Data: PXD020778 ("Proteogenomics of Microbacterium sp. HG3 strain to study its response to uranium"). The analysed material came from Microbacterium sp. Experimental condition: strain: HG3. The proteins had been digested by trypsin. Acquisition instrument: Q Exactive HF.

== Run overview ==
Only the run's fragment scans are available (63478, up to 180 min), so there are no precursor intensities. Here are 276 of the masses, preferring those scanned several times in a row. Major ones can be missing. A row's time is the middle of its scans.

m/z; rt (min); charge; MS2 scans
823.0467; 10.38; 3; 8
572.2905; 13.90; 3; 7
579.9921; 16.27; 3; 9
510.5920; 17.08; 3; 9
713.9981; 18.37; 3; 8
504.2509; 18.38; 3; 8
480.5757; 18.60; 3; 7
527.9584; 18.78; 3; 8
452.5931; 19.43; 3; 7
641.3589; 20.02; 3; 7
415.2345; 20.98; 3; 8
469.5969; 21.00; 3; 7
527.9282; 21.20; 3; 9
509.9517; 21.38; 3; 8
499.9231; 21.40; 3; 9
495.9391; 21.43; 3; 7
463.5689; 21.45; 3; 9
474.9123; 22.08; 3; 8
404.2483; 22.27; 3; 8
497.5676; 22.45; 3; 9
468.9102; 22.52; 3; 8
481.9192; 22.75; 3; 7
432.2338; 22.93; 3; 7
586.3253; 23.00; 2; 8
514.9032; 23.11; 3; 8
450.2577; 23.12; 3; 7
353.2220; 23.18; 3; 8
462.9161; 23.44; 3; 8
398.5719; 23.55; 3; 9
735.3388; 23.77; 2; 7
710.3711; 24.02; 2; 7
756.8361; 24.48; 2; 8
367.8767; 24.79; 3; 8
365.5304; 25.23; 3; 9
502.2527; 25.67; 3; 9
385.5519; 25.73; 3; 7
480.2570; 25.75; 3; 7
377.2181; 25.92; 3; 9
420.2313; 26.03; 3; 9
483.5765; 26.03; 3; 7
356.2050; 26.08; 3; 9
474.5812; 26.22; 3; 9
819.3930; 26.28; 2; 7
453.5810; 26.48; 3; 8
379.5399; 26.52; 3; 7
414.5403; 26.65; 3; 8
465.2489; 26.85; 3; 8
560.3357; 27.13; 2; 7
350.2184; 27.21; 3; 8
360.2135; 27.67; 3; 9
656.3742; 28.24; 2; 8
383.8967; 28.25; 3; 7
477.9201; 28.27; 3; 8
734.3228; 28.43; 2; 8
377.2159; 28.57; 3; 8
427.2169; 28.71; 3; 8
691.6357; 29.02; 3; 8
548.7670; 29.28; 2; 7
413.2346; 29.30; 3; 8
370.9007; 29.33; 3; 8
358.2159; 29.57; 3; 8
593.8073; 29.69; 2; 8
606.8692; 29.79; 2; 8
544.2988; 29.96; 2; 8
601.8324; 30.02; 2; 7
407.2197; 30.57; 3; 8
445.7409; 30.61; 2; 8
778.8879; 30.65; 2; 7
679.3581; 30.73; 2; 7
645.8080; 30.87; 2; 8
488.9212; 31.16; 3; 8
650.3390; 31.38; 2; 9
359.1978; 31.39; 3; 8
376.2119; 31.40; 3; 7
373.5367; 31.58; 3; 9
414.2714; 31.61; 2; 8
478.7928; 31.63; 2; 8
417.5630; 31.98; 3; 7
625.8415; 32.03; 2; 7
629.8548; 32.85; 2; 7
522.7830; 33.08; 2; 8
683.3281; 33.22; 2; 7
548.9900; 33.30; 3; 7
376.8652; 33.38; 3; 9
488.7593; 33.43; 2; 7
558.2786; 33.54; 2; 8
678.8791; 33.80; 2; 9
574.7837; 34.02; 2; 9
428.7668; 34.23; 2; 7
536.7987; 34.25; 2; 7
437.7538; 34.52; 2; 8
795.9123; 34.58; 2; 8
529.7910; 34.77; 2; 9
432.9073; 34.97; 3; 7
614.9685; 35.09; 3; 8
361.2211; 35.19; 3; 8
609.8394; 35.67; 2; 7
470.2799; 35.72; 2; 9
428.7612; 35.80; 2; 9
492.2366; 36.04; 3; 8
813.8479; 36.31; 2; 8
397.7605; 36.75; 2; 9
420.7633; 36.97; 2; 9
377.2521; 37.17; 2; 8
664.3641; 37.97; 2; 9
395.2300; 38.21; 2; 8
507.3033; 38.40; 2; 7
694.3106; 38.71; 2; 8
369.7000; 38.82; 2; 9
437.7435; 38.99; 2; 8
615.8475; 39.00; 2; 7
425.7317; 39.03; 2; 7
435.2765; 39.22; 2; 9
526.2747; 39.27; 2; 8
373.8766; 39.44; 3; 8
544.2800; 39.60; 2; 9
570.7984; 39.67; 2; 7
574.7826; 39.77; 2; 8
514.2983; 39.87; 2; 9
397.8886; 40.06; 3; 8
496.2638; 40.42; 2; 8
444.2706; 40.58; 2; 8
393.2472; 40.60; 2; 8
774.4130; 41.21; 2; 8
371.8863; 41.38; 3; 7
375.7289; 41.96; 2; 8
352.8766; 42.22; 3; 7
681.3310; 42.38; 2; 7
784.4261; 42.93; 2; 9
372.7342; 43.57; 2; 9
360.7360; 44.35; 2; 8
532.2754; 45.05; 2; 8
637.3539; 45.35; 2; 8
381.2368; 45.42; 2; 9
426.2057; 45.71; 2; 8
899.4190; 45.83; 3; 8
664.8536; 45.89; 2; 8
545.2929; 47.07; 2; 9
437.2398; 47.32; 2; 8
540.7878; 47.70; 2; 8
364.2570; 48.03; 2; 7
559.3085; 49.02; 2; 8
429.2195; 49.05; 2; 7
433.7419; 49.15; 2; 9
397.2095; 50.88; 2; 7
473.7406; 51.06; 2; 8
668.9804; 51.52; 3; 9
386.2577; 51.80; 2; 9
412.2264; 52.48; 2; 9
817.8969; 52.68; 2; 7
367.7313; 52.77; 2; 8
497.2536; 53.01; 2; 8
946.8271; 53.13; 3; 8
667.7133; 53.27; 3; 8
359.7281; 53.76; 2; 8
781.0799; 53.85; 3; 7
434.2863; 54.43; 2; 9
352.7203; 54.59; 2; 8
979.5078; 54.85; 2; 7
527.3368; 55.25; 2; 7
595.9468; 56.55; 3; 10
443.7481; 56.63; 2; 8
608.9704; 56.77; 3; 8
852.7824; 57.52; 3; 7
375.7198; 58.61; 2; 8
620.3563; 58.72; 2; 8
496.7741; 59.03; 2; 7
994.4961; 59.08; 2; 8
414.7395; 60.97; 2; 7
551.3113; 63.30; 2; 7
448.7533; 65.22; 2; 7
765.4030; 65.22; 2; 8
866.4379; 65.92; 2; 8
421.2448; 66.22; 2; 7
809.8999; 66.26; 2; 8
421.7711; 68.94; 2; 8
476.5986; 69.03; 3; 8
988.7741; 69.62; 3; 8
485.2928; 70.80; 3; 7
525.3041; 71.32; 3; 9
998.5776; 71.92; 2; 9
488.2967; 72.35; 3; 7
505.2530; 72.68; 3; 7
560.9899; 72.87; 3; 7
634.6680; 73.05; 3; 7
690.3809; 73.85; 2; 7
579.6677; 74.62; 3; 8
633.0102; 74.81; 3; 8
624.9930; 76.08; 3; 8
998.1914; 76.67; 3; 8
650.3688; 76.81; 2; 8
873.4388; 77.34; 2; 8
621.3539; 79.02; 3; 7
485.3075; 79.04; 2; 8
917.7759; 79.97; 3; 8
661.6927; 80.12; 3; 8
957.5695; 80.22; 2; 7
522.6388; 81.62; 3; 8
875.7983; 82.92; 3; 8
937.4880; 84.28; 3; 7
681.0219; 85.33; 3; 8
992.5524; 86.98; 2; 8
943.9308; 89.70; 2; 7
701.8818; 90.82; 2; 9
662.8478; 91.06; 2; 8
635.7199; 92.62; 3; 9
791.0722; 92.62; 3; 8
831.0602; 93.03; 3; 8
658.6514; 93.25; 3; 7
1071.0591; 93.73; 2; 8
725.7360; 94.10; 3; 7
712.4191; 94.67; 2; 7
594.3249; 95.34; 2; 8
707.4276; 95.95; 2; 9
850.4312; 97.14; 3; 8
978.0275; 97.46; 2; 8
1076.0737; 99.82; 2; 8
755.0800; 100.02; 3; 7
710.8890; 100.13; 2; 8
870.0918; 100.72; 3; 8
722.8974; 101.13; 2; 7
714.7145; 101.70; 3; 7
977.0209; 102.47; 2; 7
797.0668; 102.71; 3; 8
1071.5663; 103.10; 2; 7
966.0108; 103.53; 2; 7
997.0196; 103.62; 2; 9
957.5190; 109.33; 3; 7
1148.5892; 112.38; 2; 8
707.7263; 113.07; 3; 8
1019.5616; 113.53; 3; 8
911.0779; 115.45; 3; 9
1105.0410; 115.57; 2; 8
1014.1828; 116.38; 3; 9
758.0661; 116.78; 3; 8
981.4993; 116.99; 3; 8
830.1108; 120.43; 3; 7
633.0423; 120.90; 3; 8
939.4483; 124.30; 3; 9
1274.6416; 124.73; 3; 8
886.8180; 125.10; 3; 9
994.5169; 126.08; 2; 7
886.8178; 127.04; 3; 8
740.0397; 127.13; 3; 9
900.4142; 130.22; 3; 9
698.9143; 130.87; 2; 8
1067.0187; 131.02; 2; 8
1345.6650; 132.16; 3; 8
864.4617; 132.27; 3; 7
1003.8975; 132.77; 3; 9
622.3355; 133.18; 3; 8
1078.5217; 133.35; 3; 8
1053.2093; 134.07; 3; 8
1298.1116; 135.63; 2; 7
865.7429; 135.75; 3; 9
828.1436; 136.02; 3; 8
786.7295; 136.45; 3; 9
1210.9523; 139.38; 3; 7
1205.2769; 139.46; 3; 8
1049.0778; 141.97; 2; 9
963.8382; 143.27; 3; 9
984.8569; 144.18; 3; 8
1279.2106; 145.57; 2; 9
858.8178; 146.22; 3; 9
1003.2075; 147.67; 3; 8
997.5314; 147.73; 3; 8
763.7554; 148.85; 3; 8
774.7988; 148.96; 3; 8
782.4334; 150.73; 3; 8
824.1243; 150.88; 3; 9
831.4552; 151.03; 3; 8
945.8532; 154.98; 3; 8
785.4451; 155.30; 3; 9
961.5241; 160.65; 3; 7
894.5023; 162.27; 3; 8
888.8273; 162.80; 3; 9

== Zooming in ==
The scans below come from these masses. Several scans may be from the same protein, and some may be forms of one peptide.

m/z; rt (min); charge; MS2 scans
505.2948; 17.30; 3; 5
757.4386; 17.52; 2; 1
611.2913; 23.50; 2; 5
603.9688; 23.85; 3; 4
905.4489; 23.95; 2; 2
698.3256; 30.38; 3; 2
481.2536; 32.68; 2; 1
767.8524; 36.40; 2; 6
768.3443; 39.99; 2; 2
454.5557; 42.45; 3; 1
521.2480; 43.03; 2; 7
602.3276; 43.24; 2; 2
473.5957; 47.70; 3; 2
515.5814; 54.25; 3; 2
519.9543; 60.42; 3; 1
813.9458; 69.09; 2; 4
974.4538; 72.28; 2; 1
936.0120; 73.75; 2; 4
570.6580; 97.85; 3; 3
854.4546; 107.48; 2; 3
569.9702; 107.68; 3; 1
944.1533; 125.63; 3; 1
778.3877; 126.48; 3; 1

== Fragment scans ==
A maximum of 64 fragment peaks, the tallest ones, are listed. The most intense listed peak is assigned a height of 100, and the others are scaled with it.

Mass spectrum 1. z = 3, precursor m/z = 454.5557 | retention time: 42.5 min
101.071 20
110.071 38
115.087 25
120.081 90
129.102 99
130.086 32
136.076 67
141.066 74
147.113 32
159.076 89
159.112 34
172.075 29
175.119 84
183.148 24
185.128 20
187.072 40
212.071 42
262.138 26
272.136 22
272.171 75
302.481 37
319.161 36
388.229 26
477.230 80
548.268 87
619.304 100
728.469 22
Labelled peaks: 147.113 -> y1+ +K; 262.138 -> y2+ +D; 319.161 -> y3+ +G; 477.230 -> y5+ +SA; 548.268 -> y6+ +A; 619.304 -> y7+ +A; 187.072 -> b2+ +AD; 129.102 -> y1-H2O+; 130.086 -> y1-NH3+; 159.076 -> a2+
Top hit: ADSVDAALAASAGDK, probability 99%

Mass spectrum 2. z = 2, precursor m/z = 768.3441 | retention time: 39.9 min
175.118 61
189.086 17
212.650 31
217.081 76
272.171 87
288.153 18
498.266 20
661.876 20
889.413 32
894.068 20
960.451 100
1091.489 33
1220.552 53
Labelled peaks: 175.118 -> y1+ +R; 272.171 -> y2+ +P; 498.266 -> y4+ +PQ[+0.9840]; 889.413 -> y7+ +NYN; 960.451 -> y8+ +A; 1091.489 -> y9+ +M; 217.081 -> b2+ +TD; 189.086 -> a2+; 288.153 -> a3+
Top hit: TDVEMANYNPQ[+0.9840]PR, probability 95%

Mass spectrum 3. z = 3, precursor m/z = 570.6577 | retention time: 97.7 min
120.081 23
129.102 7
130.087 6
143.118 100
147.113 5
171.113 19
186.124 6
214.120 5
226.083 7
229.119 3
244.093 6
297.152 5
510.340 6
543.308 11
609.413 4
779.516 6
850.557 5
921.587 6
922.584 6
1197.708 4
Labelled peaks: 147.113 -> y1+ +K; 510.340 -> y4+ +HLL; 609.413 -> y5+ +V; 779.516 -> y7+ +GL; 850.557 -> y8+ +A; 921.587 -> y9+ +A; 1197.708 -> y11+ +EF; 171.113 -> b2+ +GI; 129.102 -> y1-H2O+; 130.087 -> y1-NH3+; 143.118 -> a2+; 186.124 -> internal-NV-CO; 214.120 -> internal-NV; 226.083 -> internal-EN-H2O; 229.119 -> internal-VE; 244.093 -> internal-EN; 120.081 -> imm. F; 922.584 -> y9+ iso1
Top hit: GIENVEFAAGLVHLLK, probability 99%

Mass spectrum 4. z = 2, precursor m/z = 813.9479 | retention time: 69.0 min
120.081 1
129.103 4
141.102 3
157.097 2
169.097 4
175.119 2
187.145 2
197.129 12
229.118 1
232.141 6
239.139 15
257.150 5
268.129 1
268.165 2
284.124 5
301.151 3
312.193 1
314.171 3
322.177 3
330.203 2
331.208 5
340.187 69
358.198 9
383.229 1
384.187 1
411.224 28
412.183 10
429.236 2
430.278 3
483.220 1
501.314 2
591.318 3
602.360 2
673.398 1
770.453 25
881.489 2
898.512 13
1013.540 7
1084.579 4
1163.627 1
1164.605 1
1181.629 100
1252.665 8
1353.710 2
Labelled peaks: 175.119 -> y1+ +R; 602.360 -> y6+; 1181.629 -> b12+; 1252.665 -> b13+ +A; 1163.627 -> b12-H2O+; 1164.605 -> b12-NH3+
Top hit: LGEVDAQIAQVGASLR, probability 30% / NSVREGIRLLEQGR, probability 5%

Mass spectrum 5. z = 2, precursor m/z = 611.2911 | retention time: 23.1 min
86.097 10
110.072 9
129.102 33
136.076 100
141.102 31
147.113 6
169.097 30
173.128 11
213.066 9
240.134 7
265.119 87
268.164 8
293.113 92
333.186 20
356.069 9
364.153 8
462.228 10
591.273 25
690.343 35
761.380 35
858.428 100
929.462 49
Labelled peaks: 333.186 -> y3+ +TRG; 462.228 -> y4+ +E; 591.273 -> y5+ +E; 690.343 -> y6+ +V; 761.380 -> y7+ +A; 858.428 -> y8+ +P; 929.462 -> y9+ +A; 293.113 -> b2+ +YE; 364.153 -> b3+ +A; 265.119 -> a2+; 141.102 -> internal-AP-CO; 169.097 -> internal-AP; 240.134 -> internal-APA; 268.164 -> internal-PAV; 136.076 -> imm. Y
Top hit: YEAPAVEETRG, probability 99%

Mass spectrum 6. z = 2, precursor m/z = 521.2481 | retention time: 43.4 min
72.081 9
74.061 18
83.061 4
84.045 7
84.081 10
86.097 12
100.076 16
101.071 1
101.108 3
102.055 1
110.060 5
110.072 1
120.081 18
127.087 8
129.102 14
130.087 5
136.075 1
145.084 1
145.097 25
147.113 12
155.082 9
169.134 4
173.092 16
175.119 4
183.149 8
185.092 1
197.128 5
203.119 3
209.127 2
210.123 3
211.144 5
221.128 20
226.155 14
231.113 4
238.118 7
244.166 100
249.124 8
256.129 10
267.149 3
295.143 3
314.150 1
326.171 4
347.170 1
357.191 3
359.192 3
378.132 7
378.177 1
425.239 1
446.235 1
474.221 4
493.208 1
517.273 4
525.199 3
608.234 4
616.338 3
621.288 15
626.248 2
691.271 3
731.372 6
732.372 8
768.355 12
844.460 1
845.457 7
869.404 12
Labelled peaks: 147.113 -> y1+ +K; 244.166 -> y2+ +P; 359.192 -> y3+ +D; 474.221 -> y4+ +D; 621.288 -> y5+ +F; 768.355 -> y6+ +F; 869.404 -> y7+ +T; 173.092 -> b2+ +AT; 129.102 -> y1-H2O+; 130.087 -> y1-NH3+; 226.155 -> y2-H2O+; 155.082 -> b2-H2O+; 256.129 -> b3-H2O+; 145.097 -> a2+; 221.128 -> internal-TF-CO; 231.113 -> internal-TF-H2O; 249.124 -> internal-TF; 267.149 -> internal-FF-CO; 295.143 -> internal-FF; 378.132 -> internal-FDD; 525.199 -> internal-FFDD; 74.061 -> imm. T; 84.081 -> imm. K-NH3; 101.108 -> imm. K; 120.081 -> imm. F
Top hit: ATTFFDDPK, probability 99%
Apparently also in the isolation window: VPLDVAVGDR (2+, m/z 520.79): 175.119 -> y1+; 197.128 -> b2+; 347.170 -> y3+; 425.239 -> b4+; 446.235 -> y4+; 517.273 -> y5+; 616.338 -> y6+; 731.372 -> y7+

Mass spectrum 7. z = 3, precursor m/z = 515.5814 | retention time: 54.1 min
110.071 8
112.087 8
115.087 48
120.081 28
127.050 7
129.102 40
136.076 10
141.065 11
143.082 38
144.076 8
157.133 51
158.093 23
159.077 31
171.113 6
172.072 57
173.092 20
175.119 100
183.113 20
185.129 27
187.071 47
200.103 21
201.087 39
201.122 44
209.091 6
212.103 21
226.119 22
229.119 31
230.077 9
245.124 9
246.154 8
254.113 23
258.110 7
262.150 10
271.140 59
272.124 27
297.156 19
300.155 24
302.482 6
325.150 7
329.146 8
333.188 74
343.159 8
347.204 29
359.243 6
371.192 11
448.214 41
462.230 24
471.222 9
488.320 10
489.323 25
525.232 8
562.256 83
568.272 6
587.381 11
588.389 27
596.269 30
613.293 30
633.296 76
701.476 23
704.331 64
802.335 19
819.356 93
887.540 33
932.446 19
Labelled peaks: 175.119 -> y1+ +R; 262.150 -> y2+ +S; 333.188 -> y3+ +A; 448.214 -> y4+ +D; 562.256 -> y5+ +N; 633.296 -> y6+ +A; 704.331 -> y7+ +A; 819.356 -> y8+ +D; 932.446 -> y9+ +I; 172.072 -> b2+ +NG; 271.140 -> b3+ +V; 471.222 -> b5+ +AE; 613.293 -> b7+ +AA; 158.093 -> y1-NH3+; 245.124 -> y2-NH3+; 802.335 -> y8-NH3+; 254.113 -> b3-NH3+; 325.150 -> b4-NH3+; 525.232 -> b6-NH3+; 596.269 -> b7-NH3+; 144.076 -> a2+; 115.087 -> internal-AA-CO; 141.065 -> internal-AS-H2O; 143.082 -> internal-AA; 157.133 -> internal-AI-CO; 159.077 -> internal-AS; 171.113 -> internal-VA; 173.092 -> internal-AE-CO; 185.129 -> internal-AI; 187.071 -> internal-DA; 201.087 -> internal-AE; 201.122 -> internal-ID-CO; 229.119 -> internal-ID; 230.077 -> internal-ND; 258.110 -> internal-DAA; 272.124 -> internal-AEA; 300.155 -> internal-VAE; 343.159 -> internal-AEAA; 371.192 -> internal-VAEA; 112.087 -> imm. R-NH3
Top hit: NGVAEAAIDAANDASR, probability 99%

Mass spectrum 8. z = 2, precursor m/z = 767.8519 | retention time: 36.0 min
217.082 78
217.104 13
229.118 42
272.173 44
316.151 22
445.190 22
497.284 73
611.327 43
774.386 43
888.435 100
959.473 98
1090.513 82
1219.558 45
Against scan 2, the neutral mass is about 0.98 Da lighter. The peaks in common include scan 2's b2+ and y2+. Moved by the same mass: scan 2's y4+ to 497.284, y7+ to 888.435, y8+ to 959.473, y9+ to 1090.513.
Labelled peaks: 272.173 -> y2+ +PR; 497.284 -> y4+ +PQ; 611.327 -> y5+ +N; 774.386 -> y6+ +Y; 888.435 -> y7+ +N; 959.473 -> y8+ +A; 1090.513 -> y9+ +M; 1219.558 -> y10+ +E; 217.082 -> b2+ +TD; 316.151 -> b3+ +V; 445.190 -> b4+ +E; 229.118 -> internal-VE
Top hit: TDVEMANYNPQPR, probability 99%

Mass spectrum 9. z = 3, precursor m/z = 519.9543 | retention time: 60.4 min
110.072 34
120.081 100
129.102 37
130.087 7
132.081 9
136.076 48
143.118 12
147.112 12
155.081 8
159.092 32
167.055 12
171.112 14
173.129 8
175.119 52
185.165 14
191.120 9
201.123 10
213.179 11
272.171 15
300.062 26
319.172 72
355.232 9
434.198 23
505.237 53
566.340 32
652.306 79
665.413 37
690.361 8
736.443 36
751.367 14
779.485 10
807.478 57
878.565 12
Labelled peaks: 175.119 -> y1+ +R; 319.172 -> y3+ +GS; 434.198 -> y4+ +D; 505.237 -> y5+ +A; 652.306 -> y6+ +F; 751.367 -> y7+ +V; 566.340 -> b6+; 665.413 -> b7+ +V; 736.443 -> b8+ +A; 807.478 -> b9+ +A; 779.485 -> a9+; 143.118 -> internal-AV-CO; 171.112 -> internal-AV; 120.081 -> imm. F
Top hit: RPLAGAVAAVFADGSR, probability 99%

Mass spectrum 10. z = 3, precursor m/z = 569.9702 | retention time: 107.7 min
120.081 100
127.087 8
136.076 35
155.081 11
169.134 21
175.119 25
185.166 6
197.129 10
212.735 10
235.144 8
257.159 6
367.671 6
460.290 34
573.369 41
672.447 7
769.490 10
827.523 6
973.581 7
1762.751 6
Labelled peaks: 175.119 -> y1+ +R; 460.290 -> y4+ +SVV; 573.369 -> y5+ +L; 672.447 -> y6+ +V; 769.490 -> y7+ +P; 973.581 -> y9+ +FG; 257.159 -> y2-NH3+; 235.144 -> a2+; 127.087 -> internal-GP-CO; 155.081 -> internal-GP; 169.134 -> internal-PV-CO; 197.129 -> internal-PV; 120.081 -> imm. F; 136.076 -> imm. Y
Top hit: VYDDEIFGPVLSVVR, probability 90%

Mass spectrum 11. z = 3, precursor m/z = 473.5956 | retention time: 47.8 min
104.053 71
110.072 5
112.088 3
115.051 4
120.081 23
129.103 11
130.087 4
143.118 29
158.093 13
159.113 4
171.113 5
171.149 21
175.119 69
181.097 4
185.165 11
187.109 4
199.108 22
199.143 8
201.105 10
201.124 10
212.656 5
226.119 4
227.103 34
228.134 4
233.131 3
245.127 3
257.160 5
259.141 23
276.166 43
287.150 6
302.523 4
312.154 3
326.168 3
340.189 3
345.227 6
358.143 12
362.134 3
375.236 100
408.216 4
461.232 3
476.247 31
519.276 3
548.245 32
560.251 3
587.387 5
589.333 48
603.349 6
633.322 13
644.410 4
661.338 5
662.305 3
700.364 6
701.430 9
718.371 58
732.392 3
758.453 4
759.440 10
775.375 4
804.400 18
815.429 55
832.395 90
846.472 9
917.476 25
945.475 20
Labelled peaks: 175.119 -> y1+ +R; 276.166 -> y2+ +T; 375.236 -> y3+ +V; 587.387 -> y5+ +IV; 644.410 -> y6+ +G; 701.430 -> y7+ +G; 758.453 -> y8+ +G; 548.245 -> b4+; 661.338 -> b5+ +L; 775.375 -> b7+ +GG; 832.395 -> b8+ +G; 945.475 -> b9+ +I; 158.093 -> y1-NH3+; 259.141 -> y2-NH3+; 287.150 -> b2-NH3+; 804.400 -> a8+; 115.051 -> internal-GG; 143.118 -> internal-LG-CO; 171.113 -> internal-LG; 171.149 -> internal-VV-CO; 199.143 -> internal-VV; 201.124 -> internal-VT; 228.134 -> internal-LGG; 112.088 -> imm. R-NH3; 120.081 -> imm. F
Top hit: FREDLGGGIVVTR, probability 99%

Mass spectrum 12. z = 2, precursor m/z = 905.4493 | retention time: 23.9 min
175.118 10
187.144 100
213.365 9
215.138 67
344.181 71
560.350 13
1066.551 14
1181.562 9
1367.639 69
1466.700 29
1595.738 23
Labelled peaks: 175.118 -> y1+ +R; 560.350 -> y4+ +EKK; 1066.551 -> y8+; 1367.639 -> y11+ +GED; 1466.700 -> y12+ +V; 1595.738 -> y13+ +E; 215.138 -> b2+ +TL; 344.181 -> b3+ +E; 187.144 -> a2+
Top hit: TLEVGEDYEVDEKKR, probability 99%

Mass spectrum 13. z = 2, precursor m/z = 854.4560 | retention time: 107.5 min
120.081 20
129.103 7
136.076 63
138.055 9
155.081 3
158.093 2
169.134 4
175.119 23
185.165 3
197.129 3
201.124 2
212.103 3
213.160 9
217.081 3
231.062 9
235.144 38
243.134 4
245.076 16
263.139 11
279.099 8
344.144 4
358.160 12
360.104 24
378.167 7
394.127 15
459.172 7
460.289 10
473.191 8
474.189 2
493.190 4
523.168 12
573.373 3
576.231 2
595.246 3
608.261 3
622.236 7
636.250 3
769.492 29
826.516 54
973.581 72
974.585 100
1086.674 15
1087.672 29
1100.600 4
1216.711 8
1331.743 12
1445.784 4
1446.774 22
The same neutral mass as scan 10, in a different charge state and at about the same time. Shared peaks include that scan's y1+, y4+, y5+, y7+ and y9+.
Labelled peaks: 175.119 -> y1+ +R; 460.289 -> y4+ +SVV; 573.373 -> y5+ +L; 769.492 -> y7+ +PV; 826.516 -> y8+ +G; 973.581 -> y9+ +F; 1086.674 -> y10+ +I; 263.139 -> b2+ +VY; 378.167 -> b3+ +D; 493.190 -> b4+ +D; 622.236 -> b5+ +E; 158.093 -> y1-NH3+; 235.144 -> a2+; 155.081 -> internal-GP; 169.134 -> internal-PV-CO; 185.165 -> internal-VL-CO; 197.129 -> internal-PV; 201.124 -> internal-LS; 213.160 -> internal-VL; 217.081 -> internal-DE-CO; 231.062 -> internal-DD; 243.134 -> internal-EI; 245.076 -> internal-DE; 279.099 -> internal-YD; 358.160 -> internal-DEI; 360.104 -> internal-DDE; 394.127 -> internal-YDD; 473.191 -> internal-DDEI; 523.168 -> internal-YDDE; 120.081 -> imm. F; 136.076 -> imm. Y
Top hit: VYDDEIFGPVLSVVR, probability 99%

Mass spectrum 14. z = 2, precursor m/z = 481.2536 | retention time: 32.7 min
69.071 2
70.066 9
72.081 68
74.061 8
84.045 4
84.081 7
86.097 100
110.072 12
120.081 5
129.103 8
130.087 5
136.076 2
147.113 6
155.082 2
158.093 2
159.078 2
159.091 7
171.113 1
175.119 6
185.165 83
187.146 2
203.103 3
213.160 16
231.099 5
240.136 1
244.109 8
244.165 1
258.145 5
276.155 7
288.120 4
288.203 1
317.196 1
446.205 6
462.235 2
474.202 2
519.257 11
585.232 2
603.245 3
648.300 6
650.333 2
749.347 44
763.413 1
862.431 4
Labelled peaks: 147.113 -> y1+ +K; 276.155 -> y2+ +E; 462.235 -> y3+ +W; 519.257 -> y4+ +G; 648.300 -> y5+ +E; 749.347 -> y6+ +T; 862.431 -> y7+ +I; 213.160 -> b2+ +VI; 129.103 -> y1-H2O+; 130.087 -> y1-NH3+; 258.145 -> y2-H2O+; 185.165 -> a2+; 203.103 -> internal-TE-CO; 231.099 -> internal-TE; 244.109 -> internal-GW; 288.120 -> internal-TEG; 474.202 -> internal-TEGW; 72.081 -> imm. V; 74.061 -> imm. T; 84.045 -> imm. E-H2O; 84.081 -> imm. K-NH3; 86.097 -> imm. L/I; 159.091 -> imm. W
Top hit: VITEGWEK, probability 99%

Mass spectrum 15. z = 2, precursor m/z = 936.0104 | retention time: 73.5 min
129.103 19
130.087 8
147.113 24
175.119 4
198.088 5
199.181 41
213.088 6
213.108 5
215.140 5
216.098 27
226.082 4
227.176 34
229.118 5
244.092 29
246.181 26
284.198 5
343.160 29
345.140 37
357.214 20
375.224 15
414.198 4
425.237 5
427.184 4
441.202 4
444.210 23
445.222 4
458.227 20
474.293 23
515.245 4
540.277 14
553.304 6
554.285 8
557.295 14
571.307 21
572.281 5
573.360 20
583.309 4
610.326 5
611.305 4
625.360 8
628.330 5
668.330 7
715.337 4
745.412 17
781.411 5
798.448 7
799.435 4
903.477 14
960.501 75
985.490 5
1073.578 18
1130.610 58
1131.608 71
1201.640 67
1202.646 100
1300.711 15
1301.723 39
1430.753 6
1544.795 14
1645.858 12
Labelled peaks: nothing assigned
Top hit: none found

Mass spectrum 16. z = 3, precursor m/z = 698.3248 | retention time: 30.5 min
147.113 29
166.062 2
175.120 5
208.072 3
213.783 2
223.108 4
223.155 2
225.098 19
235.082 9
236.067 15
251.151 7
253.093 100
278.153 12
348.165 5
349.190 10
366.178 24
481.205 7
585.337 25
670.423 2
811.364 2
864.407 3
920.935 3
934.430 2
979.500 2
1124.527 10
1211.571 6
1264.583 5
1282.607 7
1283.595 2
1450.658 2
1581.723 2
Labelled peaks: 147.113 -> y1+ +K; 278.153 -> y2+ +M; 349.190 -> y3+ +A; 1124.527 -> y9+; 1211.571 -> y10+ +S; 1282.607 -> y11+ +A; 920.935 -> y17++; 253.093 -> b2+ +DH; 366.178 -> b3+ +L; 481.205 -> b4+ +D; 811.364 -> b8+; 235.082 -> b2-H2O+; 348.165 -> b3-H2O+; 225.098 -> a2+; 223.155 -> internal-HL-CO; 251.151 -> internal-HL
Top hit: DHLDSGSVASPYRETEAMK, probability 99%

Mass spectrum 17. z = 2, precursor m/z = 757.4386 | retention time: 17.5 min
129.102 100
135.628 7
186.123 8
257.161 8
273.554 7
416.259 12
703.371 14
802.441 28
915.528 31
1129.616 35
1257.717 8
Labelled peaks: 416.259 -> y4+; 703.371 -> y7+ +ATD; 802.441 -> y8+ +V; 915.528 -> y9+ +L; 1129.616 -> y11+ +DV; 1257.717 -> y12+ +K; 257.161 -> b3+ +AGK; 186.123 -> internal-GK
Top hit: AGKKDVLVATDVAAR, probability 90%

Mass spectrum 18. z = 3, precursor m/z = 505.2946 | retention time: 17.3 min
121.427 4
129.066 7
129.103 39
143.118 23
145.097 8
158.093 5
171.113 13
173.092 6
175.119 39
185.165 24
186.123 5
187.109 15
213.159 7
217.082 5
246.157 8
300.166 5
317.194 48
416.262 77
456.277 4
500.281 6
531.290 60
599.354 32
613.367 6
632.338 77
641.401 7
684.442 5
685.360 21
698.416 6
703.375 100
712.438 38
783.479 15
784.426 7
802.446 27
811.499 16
Same neutral mass as scan 17, in a different charge state and at about the same time. Recurring here: that scan's y4+, y7+ and y8+.
Labelled peaks: 175.119 -> y1+ +R; 246.157 -> y2+ +A; 317.194 -> y3+ +A; 416.262 -> y4+ +V; 531.290 -> y5+ +D; 632.338 -> y6+ +T; 703.375 -> y7+ +A; 802.446 -> y8+ +V; 129.066 -> b2+ +AG; 500.281 -> b5+ +KKD; 599.354 -> b6+ +V; 712.438 -> b7+ +L; 811.499 -> b8+ +V; 158.093 -> y1-NH3+; 300.166 -> y3-NH3+; 685.360 -> y7-H2O+; 784.426 -> y8-H2O+; 684.442 -> a7+; 143.118 -> internal-VA-CO; 145.097 -> internal-AT-CO; 171.113 -> internal-VA; 173.092 -> internal-AT; 185.165 -> internal-VL-CO; 186.123 -> internal-GK; 213.159 -> internal-VL; 217.082 -> internal-TD
Top hit: AGKKDVLVATDVAAR, probability 99%

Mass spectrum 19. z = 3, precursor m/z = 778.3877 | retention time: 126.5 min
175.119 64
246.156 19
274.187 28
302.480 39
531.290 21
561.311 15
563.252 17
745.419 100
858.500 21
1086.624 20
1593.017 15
Labelled peaks: 175.119 -> y1+ +R; 274.187 -> y2+ +V; 531.290 -> y4+ +QE; 745.419 -> y6+ +TL; 858.500 -> y7+ +L; 1086.624 -> y9+ +DI
Top hit: NGMSSWLDEAGVDILTLQEVR, probability 90%

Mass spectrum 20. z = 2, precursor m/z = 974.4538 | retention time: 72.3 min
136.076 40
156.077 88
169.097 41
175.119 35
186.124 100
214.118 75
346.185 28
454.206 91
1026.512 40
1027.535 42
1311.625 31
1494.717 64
Labelled peaks: 156.077 -> y1+ +H; 454.206 -> y4+ +PSN; 1311.625 -> y12+; 1494.717 -> b13+
Top hit: WPDHTPSQIDLGFPSNH, probability 60%

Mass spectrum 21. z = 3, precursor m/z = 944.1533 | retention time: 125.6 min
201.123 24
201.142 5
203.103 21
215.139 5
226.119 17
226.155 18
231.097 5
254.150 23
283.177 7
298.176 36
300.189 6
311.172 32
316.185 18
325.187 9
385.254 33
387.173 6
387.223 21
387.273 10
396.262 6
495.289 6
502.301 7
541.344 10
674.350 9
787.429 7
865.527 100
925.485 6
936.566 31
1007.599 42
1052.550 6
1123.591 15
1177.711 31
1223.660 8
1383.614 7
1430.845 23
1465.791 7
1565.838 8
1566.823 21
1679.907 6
Labelled peaks: 385.254 -> y3+ +PLR; 541.344 -> y5+ +GV; 865.527 -> y8+ +PQV; 936.566 -> y9+ +A; 1007.599 -> y10+ +A; 1177.711 -> y12+ +GL; 1430.845 -> y15+ +PGV; 201.123 -> b2+ +SL; 300.189 -> b3+ +V; 203.103 -> internal-ET-CO; 226.119 -> internal-PQ; 231.097 -> internal-ET; 254.150 -> internal-PGV; 311.172 -> internal-PGVG; 325.187 -> internal-PQV; 495.289 -> internal-PGVGLA
Top hit: SLVADM[+15.9949]FETMDAAPGVGLAAPQVGVPLR as its M+2 isotope, probability 50% / SLVADMFETM[+15.9949]DAAPGVGLAAPQVGVPLR as its M+2 isotope, probability 40%

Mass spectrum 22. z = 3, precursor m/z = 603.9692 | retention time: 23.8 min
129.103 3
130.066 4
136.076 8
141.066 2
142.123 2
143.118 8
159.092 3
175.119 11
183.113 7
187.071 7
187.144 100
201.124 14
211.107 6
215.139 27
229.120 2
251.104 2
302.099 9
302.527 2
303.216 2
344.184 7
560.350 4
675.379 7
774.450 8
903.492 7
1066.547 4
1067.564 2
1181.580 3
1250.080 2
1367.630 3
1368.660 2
Same neutral mass as scan 12, at another charge and at about the same time. The peaks in common include that scan's b2+, b3+, y1+, y4+, y8+ and y11+.
Labelled peaks: 175.119 -> y1+ +R; 303.216 -> y2+ +K; 560.350 -> y4+ +EK; 675.379 -> y5+ +D; 774.450 -> y6+ +V; 903.492 -> y7+ +E; 1066.547 -> y8+ +Y; 1181.580 -> y9+ +D; 1367.630 -> y11+ +GE; 215.139 -> b2+ +TL; 344.184 -> b3+ +E; 187.144 -> a2+; 187.071 -> internal-GE; 201.124 -> internal-EV-CO; 211.107 -> internal-EV-H2O; 229.120 -> internal-EV; 302.099 -> internal-GED; 136.076 -> imm. Y
Top hit: TLEVGEDYEVDEKKR, probability 99%

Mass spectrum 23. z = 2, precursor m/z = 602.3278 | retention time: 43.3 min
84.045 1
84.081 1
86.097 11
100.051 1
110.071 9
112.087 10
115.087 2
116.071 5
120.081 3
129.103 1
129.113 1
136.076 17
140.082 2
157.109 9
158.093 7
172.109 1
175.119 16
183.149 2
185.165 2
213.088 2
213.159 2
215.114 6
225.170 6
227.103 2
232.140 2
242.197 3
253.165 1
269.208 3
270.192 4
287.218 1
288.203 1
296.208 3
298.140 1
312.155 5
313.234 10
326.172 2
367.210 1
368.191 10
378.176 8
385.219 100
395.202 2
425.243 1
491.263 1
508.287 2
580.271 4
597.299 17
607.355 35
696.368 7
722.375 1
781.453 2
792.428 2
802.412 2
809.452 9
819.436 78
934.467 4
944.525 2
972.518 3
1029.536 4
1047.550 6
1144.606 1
Labelled peaks: 175.119 -> y1+ +R; 232.140 -> y2+ +G; 395.202 -> y3+ +Y; 508.287 -> y4+ +L; 607.355 -> y5+ +V; 819.436 -> y7+ +PD; 934.467 -> y8+ +D; 1047.550 -> y9+ +L; 270.192 -> b2+ +RL; 385.219 -> b3+ +D; 597.299 -> b5+ +PD; 696.368 -> b6+ +V; 809.452 -> b7+ +L; 972.518 -> b8+ +Y; 1029.536 -> b9+ +G; 157.109 -> y1-H2O+; 158.093 -> y1-NH3+; 215.114 -> y2-NH3+; 378.176 -> y3-NH3+; 491.263 -> y4-NH3+; 802.412 -> y7-NH3+; 253.165 -> b2-NH3+; 367.210 -> b3-H2O+; 368.191 -> b3-NH3+; 580.271 -> b5-NH3+; 792.428 -> b7-NH3+; 129.113 -> a1+; 242.197 -> a2+; 781.453 -> a7+; 944.525 -> a8+; 185.165 -> internal-VL-CO; 213.088 -> internal-DP; 213.159 -> internal-VL; 312.155 -> internal-PDV; 326.172 -> internal-LDP; 86.097 -> imm. L/I; 112.087 -> imm. R-NH3; 136.076 -> imm. Y
Top hit: RLDPDVLYGR, probability 99%

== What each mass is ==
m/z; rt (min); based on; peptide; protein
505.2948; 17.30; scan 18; AGKKDVLVATDVAAR; -
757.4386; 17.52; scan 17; AGKKDVLVATDVAAR; -
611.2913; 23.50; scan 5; YEAPAVEETRG; -
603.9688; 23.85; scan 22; TLEVGEDYEVDEKKR; -
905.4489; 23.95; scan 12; TLEVGEDYEVDEKKR; -
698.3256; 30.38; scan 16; DHLDSGSVASPYRETEAMK; -
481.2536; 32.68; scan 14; VITEGWEK; Glucose-6-phosphate dehydrogenase assembly protein OpcA (A0ACD4BA87)
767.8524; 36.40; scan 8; TDVEMANYNPQPR; -
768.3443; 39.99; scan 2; TDVEMANYNPQ[+0.9840]PR; -
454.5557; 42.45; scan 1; ADSVDAALAASAGDK; -
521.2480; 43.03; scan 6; ATTFFDDPK; -
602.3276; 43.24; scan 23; RLDPDVLYGR; Glucose-6-phosphate dehydrogenase assembly protein OpcA (A0ACD4BA87)
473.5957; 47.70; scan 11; FREDLGGGIVVTR; mraZ
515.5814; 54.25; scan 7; NGVAEAAIDAANDASR; Glucose-6-phosphate dehydrogenase assembly protein OpcA (A0ACD4BA87)
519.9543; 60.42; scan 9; RPLAGAVAAVFADGSR; -
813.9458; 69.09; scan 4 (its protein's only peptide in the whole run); LGEVDAQIAQVGASLR (only a guess); Aldose 1-epimerase family protein (A0AAJ5VC82), if the peptide is right (rests on one peptide)
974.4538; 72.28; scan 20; WPDHTPSQIDLGFPSNH (uncertain); methylmalonate-semialdehyde dehydrogenase (CoA acylating) (A0AAD3X3M2), if the peptide is right
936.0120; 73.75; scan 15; not assigned; -
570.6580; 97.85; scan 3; GIENVEFAAGLVHLLK; methylmalonate-semialdehyde dehydrogenase (CoA acylating) (A0AAD3X3M2)
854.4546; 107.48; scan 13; VYDDEIFGPVLSVVR; methylmalonate-semialdehyde dehydrogenase (CoA acylating) (A0AAD3X3M2)
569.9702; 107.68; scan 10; VYDDEIFGPVLSVVR; methylmalonate-semialdehyde dehydrogenase (CoA acylating) (A0AAD3X3M2)
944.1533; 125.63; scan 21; SLVADM[+15.9949]FETMDAAPGVGLAAPQVGVPLR as its M+2 isotope (site uncertain); -
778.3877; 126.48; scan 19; NGMSSWLDEAGVDILTLQEVR; -

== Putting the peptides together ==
- Scans 3, 10 and 13: 2 peptides of methylmalonate-semialdehyde dehydrogenase (CoA acylating) (F6W70_04280, A0AAD3X3M2, Microbacterium maritypicum). These scans cover residues 104-119 and 375-389 of its 494 residues. Scan 20 may belong here too.
- Scans 7, 14 and 23: 3 peptides of Glucose-6-phosphate dehydrogenase assembly protein OpcA (NMQ05_08020, A0ACD4BA87, Microbacterium maritypicum). These scans cover residues 41-56 and 286-303 of its 311 residues.